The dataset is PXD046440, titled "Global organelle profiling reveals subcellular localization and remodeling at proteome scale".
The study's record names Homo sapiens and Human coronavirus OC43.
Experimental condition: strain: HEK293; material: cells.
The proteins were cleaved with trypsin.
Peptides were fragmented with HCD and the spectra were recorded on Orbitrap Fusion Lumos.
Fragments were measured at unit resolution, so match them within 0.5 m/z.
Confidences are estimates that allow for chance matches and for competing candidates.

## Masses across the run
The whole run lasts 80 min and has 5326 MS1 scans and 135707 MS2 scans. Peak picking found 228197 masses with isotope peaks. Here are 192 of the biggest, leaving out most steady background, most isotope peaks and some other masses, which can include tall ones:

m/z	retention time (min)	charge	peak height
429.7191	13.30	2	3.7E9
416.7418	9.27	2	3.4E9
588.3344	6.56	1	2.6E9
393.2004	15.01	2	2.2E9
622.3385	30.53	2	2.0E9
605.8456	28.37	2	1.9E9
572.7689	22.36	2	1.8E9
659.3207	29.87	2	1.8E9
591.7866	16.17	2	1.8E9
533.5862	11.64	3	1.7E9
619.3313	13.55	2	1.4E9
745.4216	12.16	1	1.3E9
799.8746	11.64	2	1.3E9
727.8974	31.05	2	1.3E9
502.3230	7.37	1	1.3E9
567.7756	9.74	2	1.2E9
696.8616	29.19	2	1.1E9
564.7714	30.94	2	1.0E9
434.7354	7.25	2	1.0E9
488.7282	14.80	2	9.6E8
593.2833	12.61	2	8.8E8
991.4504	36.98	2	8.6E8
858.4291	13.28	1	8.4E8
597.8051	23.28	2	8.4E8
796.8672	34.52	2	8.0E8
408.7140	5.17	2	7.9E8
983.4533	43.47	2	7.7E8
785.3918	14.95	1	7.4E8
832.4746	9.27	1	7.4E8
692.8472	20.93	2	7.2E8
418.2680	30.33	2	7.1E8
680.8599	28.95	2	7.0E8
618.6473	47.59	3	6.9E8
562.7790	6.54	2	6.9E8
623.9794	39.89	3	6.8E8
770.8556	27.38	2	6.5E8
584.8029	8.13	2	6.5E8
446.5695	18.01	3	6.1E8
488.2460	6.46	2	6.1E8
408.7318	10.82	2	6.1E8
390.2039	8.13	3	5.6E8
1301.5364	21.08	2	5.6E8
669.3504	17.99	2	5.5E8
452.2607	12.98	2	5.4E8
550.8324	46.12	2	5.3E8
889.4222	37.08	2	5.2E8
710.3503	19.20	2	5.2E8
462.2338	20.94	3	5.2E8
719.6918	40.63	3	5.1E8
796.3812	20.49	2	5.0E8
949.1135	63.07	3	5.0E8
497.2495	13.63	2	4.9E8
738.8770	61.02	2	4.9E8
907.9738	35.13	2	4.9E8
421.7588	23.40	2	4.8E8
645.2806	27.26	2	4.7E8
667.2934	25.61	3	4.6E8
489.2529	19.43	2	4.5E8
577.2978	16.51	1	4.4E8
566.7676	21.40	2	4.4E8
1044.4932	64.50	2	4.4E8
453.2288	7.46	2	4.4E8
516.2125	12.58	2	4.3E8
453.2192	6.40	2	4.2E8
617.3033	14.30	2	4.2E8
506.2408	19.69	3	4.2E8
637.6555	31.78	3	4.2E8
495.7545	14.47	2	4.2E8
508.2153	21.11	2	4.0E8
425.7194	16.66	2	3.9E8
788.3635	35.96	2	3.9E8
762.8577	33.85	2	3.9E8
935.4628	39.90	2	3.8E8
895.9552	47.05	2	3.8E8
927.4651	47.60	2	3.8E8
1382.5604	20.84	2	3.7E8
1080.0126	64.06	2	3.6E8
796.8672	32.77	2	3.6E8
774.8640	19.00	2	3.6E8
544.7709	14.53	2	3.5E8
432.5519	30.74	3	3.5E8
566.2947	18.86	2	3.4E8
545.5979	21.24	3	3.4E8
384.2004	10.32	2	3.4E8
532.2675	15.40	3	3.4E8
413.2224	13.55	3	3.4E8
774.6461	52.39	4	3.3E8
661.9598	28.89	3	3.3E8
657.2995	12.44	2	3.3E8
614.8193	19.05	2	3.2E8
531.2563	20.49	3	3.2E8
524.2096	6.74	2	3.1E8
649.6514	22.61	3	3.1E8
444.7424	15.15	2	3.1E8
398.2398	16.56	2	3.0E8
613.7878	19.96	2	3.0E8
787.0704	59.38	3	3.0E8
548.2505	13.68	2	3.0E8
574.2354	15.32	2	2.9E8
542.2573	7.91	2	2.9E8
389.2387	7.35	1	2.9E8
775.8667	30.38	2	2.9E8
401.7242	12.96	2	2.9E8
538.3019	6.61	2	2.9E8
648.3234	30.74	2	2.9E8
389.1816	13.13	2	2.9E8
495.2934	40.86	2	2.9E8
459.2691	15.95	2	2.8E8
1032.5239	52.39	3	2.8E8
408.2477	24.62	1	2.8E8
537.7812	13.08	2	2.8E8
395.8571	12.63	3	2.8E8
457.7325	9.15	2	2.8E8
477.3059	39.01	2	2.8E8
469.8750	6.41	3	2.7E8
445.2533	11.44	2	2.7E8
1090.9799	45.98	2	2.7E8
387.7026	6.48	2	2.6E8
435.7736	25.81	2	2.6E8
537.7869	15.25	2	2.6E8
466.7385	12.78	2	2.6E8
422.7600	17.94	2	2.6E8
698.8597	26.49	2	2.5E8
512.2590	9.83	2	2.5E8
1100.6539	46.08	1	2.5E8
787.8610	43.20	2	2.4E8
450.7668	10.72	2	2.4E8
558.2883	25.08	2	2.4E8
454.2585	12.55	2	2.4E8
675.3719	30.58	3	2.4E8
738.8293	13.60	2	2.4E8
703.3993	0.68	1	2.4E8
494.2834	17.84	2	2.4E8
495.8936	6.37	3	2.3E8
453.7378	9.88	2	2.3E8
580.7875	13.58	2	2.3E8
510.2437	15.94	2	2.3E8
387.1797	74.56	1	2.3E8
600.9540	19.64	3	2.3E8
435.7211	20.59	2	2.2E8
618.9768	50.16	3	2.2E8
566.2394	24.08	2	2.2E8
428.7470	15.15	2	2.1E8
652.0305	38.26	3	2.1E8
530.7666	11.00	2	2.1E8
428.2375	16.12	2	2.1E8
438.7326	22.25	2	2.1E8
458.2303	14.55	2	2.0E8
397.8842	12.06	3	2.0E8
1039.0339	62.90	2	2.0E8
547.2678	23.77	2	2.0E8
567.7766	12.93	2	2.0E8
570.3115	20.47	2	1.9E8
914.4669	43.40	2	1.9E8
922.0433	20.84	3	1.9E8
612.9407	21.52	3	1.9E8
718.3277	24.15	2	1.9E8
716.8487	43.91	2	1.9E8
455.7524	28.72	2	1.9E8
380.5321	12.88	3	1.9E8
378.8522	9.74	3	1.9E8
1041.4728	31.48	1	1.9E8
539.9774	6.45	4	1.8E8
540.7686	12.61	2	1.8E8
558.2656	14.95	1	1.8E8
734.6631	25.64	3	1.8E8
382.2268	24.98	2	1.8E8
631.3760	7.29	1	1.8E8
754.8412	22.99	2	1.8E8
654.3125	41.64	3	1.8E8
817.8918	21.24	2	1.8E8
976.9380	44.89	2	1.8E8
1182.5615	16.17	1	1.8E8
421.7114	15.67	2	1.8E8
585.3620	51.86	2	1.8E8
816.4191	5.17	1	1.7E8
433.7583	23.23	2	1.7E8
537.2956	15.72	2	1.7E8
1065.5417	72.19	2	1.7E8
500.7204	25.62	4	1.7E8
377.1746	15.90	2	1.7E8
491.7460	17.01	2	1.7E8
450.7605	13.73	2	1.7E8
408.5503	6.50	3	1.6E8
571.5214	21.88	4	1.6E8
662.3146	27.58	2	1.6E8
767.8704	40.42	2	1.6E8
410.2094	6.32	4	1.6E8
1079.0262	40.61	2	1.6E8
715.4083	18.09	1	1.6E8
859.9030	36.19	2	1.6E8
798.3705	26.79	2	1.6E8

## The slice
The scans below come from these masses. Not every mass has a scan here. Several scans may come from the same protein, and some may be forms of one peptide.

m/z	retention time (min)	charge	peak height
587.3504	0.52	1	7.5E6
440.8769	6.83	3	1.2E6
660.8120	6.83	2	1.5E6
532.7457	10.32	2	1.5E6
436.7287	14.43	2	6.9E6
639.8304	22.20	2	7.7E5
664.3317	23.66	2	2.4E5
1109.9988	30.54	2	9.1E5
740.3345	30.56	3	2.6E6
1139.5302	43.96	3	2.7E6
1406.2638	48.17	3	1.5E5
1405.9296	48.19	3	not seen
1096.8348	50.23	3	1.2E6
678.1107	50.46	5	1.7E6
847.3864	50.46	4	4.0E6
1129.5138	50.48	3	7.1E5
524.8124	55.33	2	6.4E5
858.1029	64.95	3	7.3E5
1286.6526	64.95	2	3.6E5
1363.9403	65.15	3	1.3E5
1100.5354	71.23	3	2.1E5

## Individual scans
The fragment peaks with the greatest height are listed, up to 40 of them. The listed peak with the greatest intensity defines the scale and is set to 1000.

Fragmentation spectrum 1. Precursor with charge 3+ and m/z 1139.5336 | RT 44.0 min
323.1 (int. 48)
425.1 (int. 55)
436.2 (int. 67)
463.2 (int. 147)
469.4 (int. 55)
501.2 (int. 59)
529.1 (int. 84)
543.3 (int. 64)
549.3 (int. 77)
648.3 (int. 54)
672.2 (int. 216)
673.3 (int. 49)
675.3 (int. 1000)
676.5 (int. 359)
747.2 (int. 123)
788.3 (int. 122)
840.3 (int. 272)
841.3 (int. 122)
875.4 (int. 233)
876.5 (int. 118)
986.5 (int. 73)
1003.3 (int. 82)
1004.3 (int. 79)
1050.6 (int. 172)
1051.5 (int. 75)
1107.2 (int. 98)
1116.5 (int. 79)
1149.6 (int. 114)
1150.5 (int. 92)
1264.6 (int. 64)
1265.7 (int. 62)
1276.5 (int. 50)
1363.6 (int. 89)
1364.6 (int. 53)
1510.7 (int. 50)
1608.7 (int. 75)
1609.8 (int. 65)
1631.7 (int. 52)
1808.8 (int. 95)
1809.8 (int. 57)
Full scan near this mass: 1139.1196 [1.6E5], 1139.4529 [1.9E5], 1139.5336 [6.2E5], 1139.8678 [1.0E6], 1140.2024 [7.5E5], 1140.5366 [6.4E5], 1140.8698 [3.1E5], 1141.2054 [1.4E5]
Explained peaks:
- y4, 463.2
- y6, 675.3
- y7, 788.3
- y8, 875.4
- y9, 1003.3
- y10, 1116.5
- y11, 1276.5
- y12, 1363.6
- y16, 1808.8
- b5, 543.3
- b6, 672.2
- b8, 840.3
- b9^2, 469.4
- b10, 1050.6
- b11, 1149.6
- b12, 1264.6
- b13^2, 676.5
- b16, 1608.7
- y9-NH3, 986.5
- b6 M+1, 673.3
- b8 M+1, 841.3
- y8 M+1, 876.5
- b10 M+1, 1051.5
- b11 M+1, 1150.5
- b12 M+1, 1265.7
- y12 M+1, 1364.6
- b16 M+1, 1609.8
- y16 M+1, 1809.8
Top candidate: KGEEVEPAPIVDSGTVSDQDSC(cam)LQSLPDC(cam)GVK
Match confidence: almost certain
Competing matches: nothing close
Source protein: A-kinase anchor protein 13 (AKAP13, Q12802)

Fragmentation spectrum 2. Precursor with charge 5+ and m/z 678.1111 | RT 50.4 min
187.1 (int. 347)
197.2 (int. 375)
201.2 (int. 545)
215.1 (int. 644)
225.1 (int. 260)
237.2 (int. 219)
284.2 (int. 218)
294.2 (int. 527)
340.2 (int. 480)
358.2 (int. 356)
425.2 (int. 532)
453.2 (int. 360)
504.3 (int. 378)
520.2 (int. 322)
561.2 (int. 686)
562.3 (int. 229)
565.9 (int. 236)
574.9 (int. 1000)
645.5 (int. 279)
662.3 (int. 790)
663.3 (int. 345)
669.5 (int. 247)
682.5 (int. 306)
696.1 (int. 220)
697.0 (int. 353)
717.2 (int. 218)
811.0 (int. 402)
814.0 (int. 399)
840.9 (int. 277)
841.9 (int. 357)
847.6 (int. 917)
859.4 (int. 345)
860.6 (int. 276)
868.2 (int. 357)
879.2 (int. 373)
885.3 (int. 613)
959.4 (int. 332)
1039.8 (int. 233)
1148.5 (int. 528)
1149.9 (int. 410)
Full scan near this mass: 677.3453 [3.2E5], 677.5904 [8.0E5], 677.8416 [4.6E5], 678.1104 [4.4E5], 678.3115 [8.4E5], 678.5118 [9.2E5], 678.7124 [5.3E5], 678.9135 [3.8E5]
Explained peaks:
- y2, 294.2
- y4, 504.3
- y5, 561.2
- y6, 662.3
- y11, 1148.5
- y11^2, 574.9
- y13^2, 697.0
- b3, 358.2
- b2-H2O, 225.1
- b4-H2O, 453.2
- b6-H2O, 717.2
- a2, 215.1
- y5 M+1, 562.3
- y6 M+1, 663.3
Top candidate: ELDIYTLTSESDSHHEHPFPGDGC(cam)TGPIFK
Match confidence: highly likely
Competing matches: nothing close
Source protein: A-kinase anchor protein 13 (AKAP13, Q12802)

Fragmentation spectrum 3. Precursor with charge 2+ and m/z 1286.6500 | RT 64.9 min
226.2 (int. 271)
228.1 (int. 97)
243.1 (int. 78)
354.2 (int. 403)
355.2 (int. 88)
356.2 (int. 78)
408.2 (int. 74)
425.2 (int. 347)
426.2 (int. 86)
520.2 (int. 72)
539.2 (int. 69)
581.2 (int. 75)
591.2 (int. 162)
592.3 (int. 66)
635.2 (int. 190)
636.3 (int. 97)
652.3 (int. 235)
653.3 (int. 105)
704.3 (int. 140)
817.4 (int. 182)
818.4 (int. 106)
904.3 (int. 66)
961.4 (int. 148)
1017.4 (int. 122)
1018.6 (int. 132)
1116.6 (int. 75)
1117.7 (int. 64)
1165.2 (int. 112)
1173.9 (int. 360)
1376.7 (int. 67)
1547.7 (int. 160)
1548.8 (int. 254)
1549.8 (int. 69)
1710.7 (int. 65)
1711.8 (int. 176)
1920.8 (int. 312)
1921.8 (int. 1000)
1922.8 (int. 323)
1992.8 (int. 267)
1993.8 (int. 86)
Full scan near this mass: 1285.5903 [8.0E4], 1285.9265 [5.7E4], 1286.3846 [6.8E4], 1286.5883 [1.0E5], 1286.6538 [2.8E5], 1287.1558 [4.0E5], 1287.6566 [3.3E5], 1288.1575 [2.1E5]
Explained peaks:
- y4, 520.2
- y5, 591.2
- y6, 704.3
- y7, 817.4
- y9, 1017.4
- y10, 1116.6
- y14, 1547.7
- y15, 1710.7
- y17, 1920.8
- y17^2, 961.4
- b2, 228.1
- b5, 581.2
- b6, 652.3
- b6-NH3, 635.2
- a4, 425.2
- y5 M+1, 592.3
- b6-NH3 M+1, 636.3
- b6 M+1, 653.3
- y7 M+1, 818.4
- y10 M+1, 1117.7
Top candidate: LNPQQAPLYGDC(cam)VVTVLLAEEDK
Match confidence: almost certain
Competing matches: nothing close
Source protein: A-kinase anchor protein 13 (AKAP13, Q12802)

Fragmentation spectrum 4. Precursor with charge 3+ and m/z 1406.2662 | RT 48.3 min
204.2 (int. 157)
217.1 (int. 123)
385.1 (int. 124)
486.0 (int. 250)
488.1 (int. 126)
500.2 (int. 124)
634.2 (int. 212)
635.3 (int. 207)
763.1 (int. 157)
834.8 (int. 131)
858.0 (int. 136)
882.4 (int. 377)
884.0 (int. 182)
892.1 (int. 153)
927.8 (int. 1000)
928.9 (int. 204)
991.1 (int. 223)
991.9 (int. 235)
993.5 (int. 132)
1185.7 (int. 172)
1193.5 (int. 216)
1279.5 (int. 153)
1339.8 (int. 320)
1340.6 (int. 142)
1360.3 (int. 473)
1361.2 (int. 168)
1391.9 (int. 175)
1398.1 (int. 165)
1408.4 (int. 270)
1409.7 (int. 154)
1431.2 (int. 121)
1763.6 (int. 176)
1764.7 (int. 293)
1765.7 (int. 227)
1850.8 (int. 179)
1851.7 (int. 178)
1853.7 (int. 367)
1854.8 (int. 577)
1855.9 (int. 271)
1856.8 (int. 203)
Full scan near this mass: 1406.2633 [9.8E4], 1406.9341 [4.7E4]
Explained peaks:
- y5, 634.2
- y6, 763.1
- y7, 892.1
- y12, 1391.9
- y15, 1763.6
- y15^2, 882.4
- y16, 1850.8
- b12, 1339.8
- y4-NH3, 488.1
- b12 M+1, 1340.6
- y16 M+1, 1851.7
Top candidate: LSSSEETESTQC(cam)C(cam)PGSPVAQTESPC(cam)DLSSIVEEENTDR selected as M+1
Match confidence: about even
Competing matches: nothing close
Source protein: A-kinase anchor protein 13 (AKAP13, Q12802), if the peptide is right

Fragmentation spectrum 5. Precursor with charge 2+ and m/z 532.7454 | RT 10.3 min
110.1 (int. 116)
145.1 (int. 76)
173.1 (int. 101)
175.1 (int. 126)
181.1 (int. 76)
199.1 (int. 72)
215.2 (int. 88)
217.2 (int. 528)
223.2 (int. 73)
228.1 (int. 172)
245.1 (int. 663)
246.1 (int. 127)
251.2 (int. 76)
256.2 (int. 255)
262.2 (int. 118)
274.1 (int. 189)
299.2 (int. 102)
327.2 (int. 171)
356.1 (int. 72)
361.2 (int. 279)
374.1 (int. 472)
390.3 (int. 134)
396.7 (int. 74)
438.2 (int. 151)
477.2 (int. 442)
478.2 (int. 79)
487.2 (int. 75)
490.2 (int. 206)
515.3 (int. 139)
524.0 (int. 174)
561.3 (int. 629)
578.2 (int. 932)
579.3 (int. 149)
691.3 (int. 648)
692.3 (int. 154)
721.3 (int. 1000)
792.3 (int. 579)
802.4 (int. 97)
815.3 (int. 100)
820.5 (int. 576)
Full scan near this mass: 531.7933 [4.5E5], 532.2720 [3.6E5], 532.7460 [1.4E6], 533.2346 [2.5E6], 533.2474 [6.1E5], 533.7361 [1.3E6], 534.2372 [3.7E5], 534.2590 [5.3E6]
Explained peaks:
- y1, 175.1
- y3, 390.3
- y4, 477.2
- y5, 578.2
- y6, 691.3
- y7, 820.5
- b2, 245.1
- b3, 374.1
- b4, 487.2
- y7-H2O, 802.4
- b3-H2O, 356.1
- a2, 217.2
- p-H2O^2, 524.0
- y4 M+1, 478.2
- y5 M+1, 579.3
- y6 M+1, 692.3
Top candidate: DEELTSSQR
Match confidence: almost certain
Competing matches: nothing close
Source protein: Membrane-bound glycerophospholipid O-acyltransferase 2 (MBOAT2, Q6ZWT7)

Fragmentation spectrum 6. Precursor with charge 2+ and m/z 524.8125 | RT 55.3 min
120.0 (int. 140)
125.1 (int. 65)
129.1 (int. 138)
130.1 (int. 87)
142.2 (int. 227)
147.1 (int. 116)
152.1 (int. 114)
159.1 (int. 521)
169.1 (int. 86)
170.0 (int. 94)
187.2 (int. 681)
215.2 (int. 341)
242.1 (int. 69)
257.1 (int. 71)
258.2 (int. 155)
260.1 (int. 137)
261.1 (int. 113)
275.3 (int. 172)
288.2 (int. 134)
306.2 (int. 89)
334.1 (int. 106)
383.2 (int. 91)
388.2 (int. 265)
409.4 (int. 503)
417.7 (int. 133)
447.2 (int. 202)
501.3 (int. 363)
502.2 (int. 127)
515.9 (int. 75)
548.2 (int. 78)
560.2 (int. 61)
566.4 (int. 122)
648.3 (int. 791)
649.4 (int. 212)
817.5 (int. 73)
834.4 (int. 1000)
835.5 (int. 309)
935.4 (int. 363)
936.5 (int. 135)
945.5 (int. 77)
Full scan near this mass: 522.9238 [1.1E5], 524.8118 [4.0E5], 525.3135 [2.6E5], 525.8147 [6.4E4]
Explained peaks:
- y1, 147.1
- y2, 275.3
- y3, 388.2
- y4, 501.3
- y5, 648.3
- y6, 834.4
- y6^2, 417.7
- y7, 935.4
- b2, 215.2
- b4, 548.2
- y1-H2O, 129.1
- y2-H2O, 257.1
- y2-NH3, 258.2
- y6-NH3, 817.5
- b3-H2O, 383.2
- a2, 187.2
- p-H2O^2, 515.9
- immonium F, 120.0
- immonium W, 159.1
- y4 M+1, 502.2
- y5 M+1, 649.4
- y6 M+1, 835.5
- y7 M+1, 936.5
Top candidate: LTWFLLQK
Match confidence: almost certain
Competing matches: nothing close
Source protein: A-kinase anchor protein 13 (AKAP13, Q12802)

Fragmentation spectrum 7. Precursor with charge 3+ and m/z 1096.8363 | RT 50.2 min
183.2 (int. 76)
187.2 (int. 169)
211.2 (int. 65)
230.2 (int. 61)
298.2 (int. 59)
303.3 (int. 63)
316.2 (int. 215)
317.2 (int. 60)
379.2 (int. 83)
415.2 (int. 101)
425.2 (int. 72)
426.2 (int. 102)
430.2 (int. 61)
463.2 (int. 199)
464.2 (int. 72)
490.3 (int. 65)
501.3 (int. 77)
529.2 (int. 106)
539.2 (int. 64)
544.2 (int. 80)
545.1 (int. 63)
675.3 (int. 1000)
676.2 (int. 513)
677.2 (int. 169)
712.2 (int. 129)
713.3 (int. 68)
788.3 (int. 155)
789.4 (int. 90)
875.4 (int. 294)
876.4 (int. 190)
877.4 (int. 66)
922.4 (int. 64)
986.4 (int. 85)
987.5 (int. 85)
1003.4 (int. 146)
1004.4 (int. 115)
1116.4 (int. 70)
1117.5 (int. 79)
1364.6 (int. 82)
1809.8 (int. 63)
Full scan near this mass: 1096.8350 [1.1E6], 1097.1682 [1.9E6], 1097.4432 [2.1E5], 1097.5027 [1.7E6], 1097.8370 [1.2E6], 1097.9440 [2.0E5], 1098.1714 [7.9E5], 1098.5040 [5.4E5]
Compared with scan 1, this peptide measures about 128.09 Da lighter. The peaks in common include scan 1's y4, y6, y7, y8, y9 and y10. Moved by the same mass: that scan's b5 to 415.2 (b4 here), b6 to 544.2 (b5 here), b8 to 712.2 (b7 here), b10 to 922.4 (b9 here).
Explained peaks:
- y3, 303.3
- y4, 463.2
- y6, 675.3
- y7, 788.3
- y8, 875.4
- y9, 1003.4
- y10, 1116.4
- b2, 187.2
- b3, 316.2
- b4, 415.2
- b5, 544.2
- b7, 712.2
- b9, 922.4
- y9-NH3, 986.4
- y4 M+1, 464.2
- y6 M+1, 676.2
- b7 M+1, 713.3
- y7 M+1, 789.4
- y8 M+1, 876.4
- y9 M+1, 1004.4
Top candidate: GEEVEPAPIVDSGTVSDQDSC(cam)LQSLPDC(cam)GVK
Match confidence: highly likely
Competing matches: nothing close
Source protein: A-kinase anchor protein 13 (AKAP13, Q12802)

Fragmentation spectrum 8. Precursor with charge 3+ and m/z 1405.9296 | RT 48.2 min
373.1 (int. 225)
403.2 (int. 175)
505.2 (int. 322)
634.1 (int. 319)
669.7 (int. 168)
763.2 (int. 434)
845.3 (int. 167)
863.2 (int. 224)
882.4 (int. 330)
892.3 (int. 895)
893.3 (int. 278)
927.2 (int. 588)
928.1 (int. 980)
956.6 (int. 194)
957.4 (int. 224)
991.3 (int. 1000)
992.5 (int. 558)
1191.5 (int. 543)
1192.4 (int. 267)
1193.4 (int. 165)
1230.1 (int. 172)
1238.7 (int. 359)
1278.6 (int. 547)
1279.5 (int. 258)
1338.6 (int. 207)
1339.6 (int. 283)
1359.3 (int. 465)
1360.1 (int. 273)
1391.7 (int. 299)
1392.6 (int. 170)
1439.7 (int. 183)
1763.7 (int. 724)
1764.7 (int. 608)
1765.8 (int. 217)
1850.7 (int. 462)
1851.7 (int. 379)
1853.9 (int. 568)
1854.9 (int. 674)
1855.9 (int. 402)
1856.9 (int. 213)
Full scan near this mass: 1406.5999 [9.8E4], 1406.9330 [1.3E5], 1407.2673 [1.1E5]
Explained peaks:
- y4, 505.2
- y5, 634.1
- y6, 763.2
- y7, 892.3
- y8, 991.3
- y10, 1191.5
- y11, 1278.6
- y12, 1391.7
- y15, 1763.7
- y15^2, 882.4
- y16, 1850.7
- y22^2, 1238.7
- y25^2, 1359.3
- b8, 863.2
- b12, 1339.6
- y3-H2O, 373.1
- b8-H2O, 845.3
- y7 M+1, 893.3
- y10 M+1, 1192.4
- y11 M+1, 1279.5
- y12 M+1, 1392.6
- y15 M+1, 1764.7
- y16 M+1, 1851.7
Top candidate: LSSSEETESTQC(cam)C(cam)PGSPVAQTESPC(cam)DLSSIVEEENTDR
Match confidence: highly likely
Competing matches: nothing close
Source protein: A-kinase anchor protein 13 (AKAP13, Q12802)

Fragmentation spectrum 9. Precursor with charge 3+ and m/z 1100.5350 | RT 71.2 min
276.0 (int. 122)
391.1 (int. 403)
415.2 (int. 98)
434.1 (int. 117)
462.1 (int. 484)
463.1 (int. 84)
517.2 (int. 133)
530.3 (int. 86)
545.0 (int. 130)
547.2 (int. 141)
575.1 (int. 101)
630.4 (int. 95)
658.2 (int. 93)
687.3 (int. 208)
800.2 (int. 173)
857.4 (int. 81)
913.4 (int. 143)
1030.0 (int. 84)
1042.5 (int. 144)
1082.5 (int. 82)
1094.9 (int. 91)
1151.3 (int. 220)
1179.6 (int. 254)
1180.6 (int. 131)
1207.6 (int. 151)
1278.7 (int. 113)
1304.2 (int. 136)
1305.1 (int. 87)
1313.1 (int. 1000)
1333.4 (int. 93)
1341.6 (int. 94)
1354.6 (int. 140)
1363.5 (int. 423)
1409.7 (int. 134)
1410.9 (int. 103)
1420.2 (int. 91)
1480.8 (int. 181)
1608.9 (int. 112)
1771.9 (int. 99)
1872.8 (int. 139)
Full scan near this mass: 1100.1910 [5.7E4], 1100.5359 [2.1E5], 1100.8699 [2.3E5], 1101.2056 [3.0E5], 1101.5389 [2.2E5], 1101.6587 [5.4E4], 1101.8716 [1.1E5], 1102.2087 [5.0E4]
Explained peaks:
- y4, 517.2
- y5, 630.4
- y6, 687.3
- y7, 800.2
- y8, 913.4
- y9, 1042.5
- y10, 1179.6
- y11, 1278.7
- y12, 1409.7
- y13, 1480.8
- y14, 1608.9
- y15, 1771.9
- y16, 1872.8
- y17^2, 1030.0
- y19^2, 1151.3
- y20^2, 1207.6
- y22^2, 1313.1
- y23^2, 1363.5
- y24^2, 1420.2
- b2, 276.0
- b3, 391.1
- b4, 462.1
- b5, 575.1
- b6-H2O, 658.2
- a4, 434.1
- a5, 547.2
- p-H2O^3, 1094.9
- b4 M+1, 463.1
- y10 M+1, 1180.6
- y12 M+1, 1410.9
Top candidate: C(cam)DDAITPLLNQWTYQAMVHELLGINNNR
Match confidence: almost certain
Competing matches: nothing close
Source protein: Vacuolar protein sorting-associated protein 45 (VPS45, Q9NRW7)

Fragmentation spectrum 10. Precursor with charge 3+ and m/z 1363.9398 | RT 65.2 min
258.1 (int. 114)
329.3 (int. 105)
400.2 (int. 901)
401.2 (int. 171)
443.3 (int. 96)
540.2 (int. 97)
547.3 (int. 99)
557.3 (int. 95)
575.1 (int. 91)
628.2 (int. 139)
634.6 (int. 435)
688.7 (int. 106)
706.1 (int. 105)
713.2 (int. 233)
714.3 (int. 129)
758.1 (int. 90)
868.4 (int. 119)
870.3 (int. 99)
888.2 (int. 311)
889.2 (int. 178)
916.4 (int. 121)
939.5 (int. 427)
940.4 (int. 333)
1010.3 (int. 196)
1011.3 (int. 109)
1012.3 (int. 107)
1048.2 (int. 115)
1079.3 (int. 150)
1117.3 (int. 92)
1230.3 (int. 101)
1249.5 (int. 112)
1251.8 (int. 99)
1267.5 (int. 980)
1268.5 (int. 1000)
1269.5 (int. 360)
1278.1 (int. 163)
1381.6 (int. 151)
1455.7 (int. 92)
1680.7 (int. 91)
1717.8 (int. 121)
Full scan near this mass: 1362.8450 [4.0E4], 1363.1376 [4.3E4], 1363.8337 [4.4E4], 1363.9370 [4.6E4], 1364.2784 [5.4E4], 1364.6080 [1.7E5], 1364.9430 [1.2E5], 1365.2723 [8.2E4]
Explained peaks:
- y3, 400.2
- y4^2, 258.1
- y6, 713.2
- y8, 939.5
- y9, 1010.3
- y11, 1267.5
- y11^2, 634.6
- b5, 575.1
- b6, 706.1
- b8, 916.4
- b5-H2O, 557.3
- a5, 547.3
- y11-H2O or y23^2, 1249.5
- b31-H2O^2 or b31-NH3^2, 1680.7
- y3 M+1, 401.2
- y6 M+1, 714.3
- y9 M+1, 1011.3
Top candidate: QMDSLMPLMMTAQDPSSAPETDGQFLPC(cam)APEPTDPQR
Match confidence: highly likely
Competing matches: nothing close
Source protein: A-kinase anchor protein 13 (AKAP13, Q12802)

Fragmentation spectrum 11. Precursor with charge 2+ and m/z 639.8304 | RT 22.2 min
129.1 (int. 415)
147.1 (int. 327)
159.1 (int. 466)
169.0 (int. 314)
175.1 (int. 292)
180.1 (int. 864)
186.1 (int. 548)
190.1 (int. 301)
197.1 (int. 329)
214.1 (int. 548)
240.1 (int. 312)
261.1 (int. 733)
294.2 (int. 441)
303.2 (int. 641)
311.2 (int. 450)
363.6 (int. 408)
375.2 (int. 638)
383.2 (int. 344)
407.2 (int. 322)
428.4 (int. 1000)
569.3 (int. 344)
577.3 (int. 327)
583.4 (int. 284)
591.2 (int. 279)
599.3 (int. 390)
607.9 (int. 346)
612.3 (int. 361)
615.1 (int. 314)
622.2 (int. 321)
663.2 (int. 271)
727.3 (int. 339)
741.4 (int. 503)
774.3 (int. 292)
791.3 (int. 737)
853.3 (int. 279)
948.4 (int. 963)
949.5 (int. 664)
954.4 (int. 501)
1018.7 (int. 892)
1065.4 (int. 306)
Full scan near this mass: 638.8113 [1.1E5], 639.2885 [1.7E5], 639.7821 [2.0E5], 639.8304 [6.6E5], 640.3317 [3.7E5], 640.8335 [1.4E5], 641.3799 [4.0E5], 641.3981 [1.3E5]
Explained peaks:
- y1, 147.1
- y2, 294.2
- y3, 407.2
- y5, 663.2
- y6, 791.3
- y8, 1018.7
- y9^2, 583.4
- b2, 261.1
- b3, 375.2
- y1-H2O, 129.1
- y6-NH3, 774.3
Top candidate: LM(ox)NIQQQLM(ox)K
Match confidence: almost certain
Competing matches: nothing close
Source protein: A-kinase anchor protein 13 (AKAP13, Q12802)

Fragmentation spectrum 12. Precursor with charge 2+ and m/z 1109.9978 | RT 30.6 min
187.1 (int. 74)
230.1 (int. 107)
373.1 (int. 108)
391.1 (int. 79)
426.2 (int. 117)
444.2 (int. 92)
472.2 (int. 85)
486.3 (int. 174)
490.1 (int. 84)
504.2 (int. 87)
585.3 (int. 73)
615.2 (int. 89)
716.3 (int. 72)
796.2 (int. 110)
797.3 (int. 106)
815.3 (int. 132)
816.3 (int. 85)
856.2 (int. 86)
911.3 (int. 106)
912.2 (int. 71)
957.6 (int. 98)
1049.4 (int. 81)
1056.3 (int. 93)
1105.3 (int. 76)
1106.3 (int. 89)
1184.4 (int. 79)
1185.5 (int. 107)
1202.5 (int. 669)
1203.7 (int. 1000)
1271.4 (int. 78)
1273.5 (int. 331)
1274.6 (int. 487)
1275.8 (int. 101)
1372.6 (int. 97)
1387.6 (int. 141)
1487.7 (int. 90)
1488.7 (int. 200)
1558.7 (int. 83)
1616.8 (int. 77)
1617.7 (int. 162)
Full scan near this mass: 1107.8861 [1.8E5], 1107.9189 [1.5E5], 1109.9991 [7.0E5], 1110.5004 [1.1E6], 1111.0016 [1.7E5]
Explained peaks:
- y6, 796.2
- y7, 911.3
- y9, 1105.3
- y10, 1202.5
- y11, 1273.5
- y13, 1487.7
- y14, 1616.8
- b2, 187.1
- b5, 490.1
- y10-H2O, 1184.4
- y10-NH3, 1185.5
- b5-H2O, 472.2
- b6-H2O, 585.3
- b8-H2O, 815.3
- b8-H2O M+1, 816.3
- y7 M+1, 912.2
Top candidate: VSSDTLETIAPGHDC(cam)C(cam)ETVK
Match confidence: highly likely
Competing matches: nothing close
Source protein: A-kinase anchor protein 13 (AKAP13, Q12802)

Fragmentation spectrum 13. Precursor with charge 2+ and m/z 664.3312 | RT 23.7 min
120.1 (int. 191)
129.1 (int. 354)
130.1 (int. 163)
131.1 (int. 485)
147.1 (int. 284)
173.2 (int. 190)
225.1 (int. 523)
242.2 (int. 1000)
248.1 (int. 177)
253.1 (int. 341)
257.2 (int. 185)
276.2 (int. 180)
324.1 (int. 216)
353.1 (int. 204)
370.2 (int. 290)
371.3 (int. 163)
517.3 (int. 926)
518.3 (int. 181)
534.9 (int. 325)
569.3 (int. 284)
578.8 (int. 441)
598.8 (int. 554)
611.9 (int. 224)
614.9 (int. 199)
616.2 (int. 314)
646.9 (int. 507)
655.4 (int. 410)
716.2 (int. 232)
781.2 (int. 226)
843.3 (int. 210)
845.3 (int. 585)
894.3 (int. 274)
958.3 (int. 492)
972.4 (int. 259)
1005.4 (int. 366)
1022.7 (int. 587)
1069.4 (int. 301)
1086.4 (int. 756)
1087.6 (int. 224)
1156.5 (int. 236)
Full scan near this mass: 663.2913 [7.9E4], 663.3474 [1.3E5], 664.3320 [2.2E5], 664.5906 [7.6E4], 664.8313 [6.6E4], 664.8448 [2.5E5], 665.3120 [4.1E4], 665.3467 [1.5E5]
Explained peaks:
- y1, 147.1
- y5, 569.3
- y6, 716.2
- y7, 845.3
- y8, 958.3
- y9, 1086.4
- b2, 242.2
- b3, 370.2
- y1-H2O, 129.1
- b2-NH3, 225.1
- b3-NH3, 353.1
- y2-H2O or y5-H2O^2, 276.2
- p-H2O^2, 655.4
- immonium F, 120.1
- y9 M+1, 1087.6
Top candidate: IQQIEM(ox)STSFK
Match confidence: almost certain
Competing matches: nothing close
Source protein: Membrane-bound glycerophospholipid O-acyltransferase 2 (MBOAT2, Q6ZWT7)

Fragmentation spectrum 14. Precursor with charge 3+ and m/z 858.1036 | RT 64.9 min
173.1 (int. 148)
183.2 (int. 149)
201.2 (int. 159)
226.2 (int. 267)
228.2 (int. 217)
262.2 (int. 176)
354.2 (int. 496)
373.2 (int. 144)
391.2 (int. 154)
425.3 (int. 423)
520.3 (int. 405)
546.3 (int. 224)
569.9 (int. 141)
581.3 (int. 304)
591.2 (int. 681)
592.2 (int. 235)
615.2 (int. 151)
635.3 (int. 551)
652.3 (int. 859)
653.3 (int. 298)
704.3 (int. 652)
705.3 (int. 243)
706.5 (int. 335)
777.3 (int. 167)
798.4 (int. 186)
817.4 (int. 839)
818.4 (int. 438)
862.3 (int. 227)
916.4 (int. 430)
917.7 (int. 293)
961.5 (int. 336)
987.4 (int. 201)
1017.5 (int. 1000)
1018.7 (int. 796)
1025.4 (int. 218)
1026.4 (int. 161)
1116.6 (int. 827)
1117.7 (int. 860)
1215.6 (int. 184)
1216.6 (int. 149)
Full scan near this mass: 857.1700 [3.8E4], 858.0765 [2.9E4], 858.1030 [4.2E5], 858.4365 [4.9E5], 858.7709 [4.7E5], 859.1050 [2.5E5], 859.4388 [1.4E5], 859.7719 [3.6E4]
The same neutral mass as scan 3, in a different charge state and at about the same time. Recurring here: scan 3's b5, b6, y4, y5, y6, y7, y9 and y10.
Explained peaks:
- y2, 262.2
- y3, 391.2
- y4, 520.3
- y5, 591.2
- y6, 704.3
- y7, 817.4
- y8, 916.4
- y9, 1017.5
- y10, 1116.6
- y11, 1215.6
- b2, 228.2
- b5, 581.3
- b6, 652.3
- b8, 862.3
- b9, 1025.4
- y3-H2O, 373.2
- y18-H2O^2, 987.4
- b6-NH3, 635.3
- y5 M+1, 592.2
- b6 M+1, 653.3
- y6 M+1, 705.3
- y7 M+1, 818.4
- b9 M+1, 1026.4
- y11 M+1, 1216.6
Top candidate: LNPQQAPLYGDC(cam)VVTVLLAEEDK
Match confidence: almost certain
Competing matches: nothing close
Source protein: A-kinase anchor protein 13 (AKAP13, Q12802)

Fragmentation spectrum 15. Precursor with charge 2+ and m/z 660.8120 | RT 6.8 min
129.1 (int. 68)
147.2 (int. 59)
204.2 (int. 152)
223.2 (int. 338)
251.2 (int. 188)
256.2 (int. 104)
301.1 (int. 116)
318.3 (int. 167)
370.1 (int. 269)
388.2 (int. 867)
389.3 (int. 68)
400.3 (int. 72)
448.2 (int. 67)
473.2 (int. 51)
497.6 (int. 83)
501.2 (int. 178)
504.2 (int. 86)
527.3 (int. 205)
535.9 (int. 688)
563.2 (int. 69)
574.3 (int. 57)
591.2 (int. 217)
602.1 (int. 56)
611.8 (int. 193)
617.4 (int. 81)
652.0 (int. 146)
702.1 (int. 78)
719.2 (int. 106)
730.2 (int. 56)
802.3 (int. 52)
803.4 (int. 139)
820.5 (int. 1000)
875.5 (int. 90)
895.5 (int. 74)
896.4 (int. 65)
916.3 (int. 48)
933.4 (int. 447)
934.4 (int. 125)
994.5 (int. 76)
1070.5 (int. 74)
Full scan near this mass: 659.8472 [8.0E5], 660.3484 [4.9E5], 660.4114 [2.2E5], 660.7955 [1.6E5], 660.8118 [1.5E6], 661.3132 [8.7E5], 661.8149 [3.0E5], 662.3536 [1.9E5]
Explained peaks:
- y1, 147.2
- y2, 204.2
- y3, 318.3
- y5, 504.2
- y6, 591.2
- y7, 719.2
- y8, 820.5
- y9, 933.4
- y10, 1070.5
- y10^2, 535.9
- y11^2, 617.4
- b2, 251.2
- b3, 388.2
- b4, 501.2
- b5, 602.1
- b6, 730.2
- y1-H2O, 129.1
- y3-NH3, 301.1
- y8-H2O, 802.3
- y8-NH3, 803.4
- b3-H2O, 370.1
- a2, 223.2
- a4, 473.2
- p-H2O^2, 652.0
- b3 M+1, 389.3
- y9 M+1, 934.4
Top candidate: SYHITQSGENGK
Match confidence: almost certain
Competing matches: nothing close
Source protein: Membrane-bound glycerophospholipid O-acyltransferase 2 (MBOAT2, Q6ZWT7)

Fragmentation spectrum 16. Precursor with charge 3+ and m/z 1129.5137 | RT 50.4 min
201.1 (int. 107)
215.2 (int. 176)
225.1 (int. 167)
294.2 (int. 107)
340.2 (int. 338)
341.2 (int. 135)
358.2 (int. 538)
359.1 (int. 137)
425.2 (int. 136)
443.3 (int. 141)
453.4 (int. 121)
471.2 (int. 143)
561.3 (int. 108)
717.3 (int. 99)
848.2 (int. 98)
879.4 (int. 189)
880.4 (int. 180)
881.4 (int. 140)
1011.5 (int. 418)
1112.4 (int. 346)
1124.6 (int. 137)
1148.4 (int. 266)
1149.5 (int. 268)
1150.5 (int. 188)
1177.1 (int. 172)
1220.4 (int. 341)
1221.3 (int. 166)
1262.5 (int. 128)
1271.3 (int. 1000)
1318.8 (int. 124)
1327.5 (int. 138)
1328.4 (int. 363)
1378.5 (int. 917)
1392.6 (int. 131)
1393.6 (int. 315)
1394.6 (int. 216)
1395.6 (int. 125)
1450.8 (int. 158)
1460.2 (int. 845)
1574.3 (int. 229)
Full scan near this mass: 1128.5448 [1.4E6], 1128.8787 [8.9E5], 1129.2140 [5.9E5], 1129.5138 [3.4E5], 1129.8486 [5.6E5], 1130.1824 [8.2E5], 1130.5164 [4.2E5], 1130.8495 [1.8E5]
Same neutral mass as scan 2, at another charge and at about the same time. Shared peaks include that scan's b3, y2, y5 and y11.
Explained peaks:
- y2, 294.2
- y5, 561.3
- y8, 879.4
- y11, 1148.4
- y13, 1392.6
- b3, 358.2
- b4, 471.2
- b7, 848.2
- b2-H2O, 225.1
- b3-H2O, 340.2
- b6-H2O, 717.3
- a2, 215.2
- a4, 443.3
- b3 M+1, 359.1
Top candidate: ELDIYTLTSESDSHHEHPFPGDGC(cam)TGPIFK
Match confidence: highly likely
Competing matches: nothing close
Source protein: A-kinase anchor protein 13 (AKAP13, Q12802)

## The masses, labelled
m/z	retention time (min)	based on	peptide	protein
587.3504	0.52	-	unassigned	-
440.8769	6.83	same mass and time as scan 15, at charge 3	SYHITQSGENGK	MBOAT2
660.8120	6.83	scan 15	SYHITQSGENGK	MBOAT2
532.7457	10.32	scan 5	DEELTSSQR	MBOAT2
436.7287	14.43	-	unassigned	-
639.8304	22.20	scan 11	LM(ox)NIQQQLM(ox)K	AKAP13
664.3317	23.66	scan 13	IQQIEM(ox)STSFK	MBOAT2
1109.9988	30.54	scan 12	VSSDTLETIAPGHDC(cam)C(cam)ETVK	AKAP13
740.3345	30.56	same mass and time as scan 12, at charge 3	VSSDTLETIAPGHDC(cam)C(cam)ETVK	AKAP13
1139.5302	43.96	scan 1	KGEEVEPAPIVDSGTVSDQDSC(cam)LQSLPDC(cam)GVK	AKAP13
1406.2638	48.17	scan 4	LSSSEETESTQC(cam)C(cam)PGSPVAQTESPC(cam)DLSSIVEEENTDR selected as M+1 (uncertain)	AKAP13, if the peptide is right
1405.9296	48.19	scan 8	LSSSEETESTQC(cam)C(cam)PGSPVAQTESPC(cam)DLSSIVEEENTDR	AKAP13
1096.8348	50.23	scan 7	GEEVEPAPIVDSGTVSDQDSC(cam)LQSLPDC(cam)GVK	AKAP13
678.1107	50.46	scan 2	ELDIYTLTSESDSHHEHPFPGDGC(cam)TGPIFK	AKAP13
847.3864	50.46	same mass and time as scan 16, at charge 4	ELDIYTLTSESDSHHEHPFPGDGC(cam)TGPIFK	AKAP13
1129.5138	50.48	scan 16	ELDIYTLTSESDSHHEHPFPGDGC(cam)TGPIFK	AKAP13
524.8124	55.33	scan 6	LTWFLLQK	AKAP13
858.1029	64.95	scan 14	LNPQQAPLYGDC(cam)VVTVLLAEEDK	AKAP13
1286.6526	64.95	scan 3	LNPQQAPLYGDC(cam)VVTVLLAEEDK	AKAP13
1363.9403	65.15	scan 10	QMDSLMPLMMTAQDPSSAPETDGQFLPC(cam)APEPTDPQR	AKAP13
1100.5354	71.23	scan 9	C(cam)DDAITPLLNQWTYQAMVHELLGINNNR	VPS45

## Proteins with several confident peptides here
- Scans 1, 2, 3, 6, 7, 8, 10, 11, 12, 14 and 16: 9 peptides of A-kinase anchor protein 13 (AKAP13, Q12802). These scans cover residues 3-25, 50-69, 179-186, 249-288, 293-367 and 379-410 of its 2813 residues. Scan 4 may belong here too.
- Scans 5, 13 and 15: 3 peptides of Membrane-bound glycerophospholipid O-acyltransferase 2 (MBOAT2, Q6ZWT7). These scans cover residues 156-164, 206-217 and 325-335 of its 520 residues.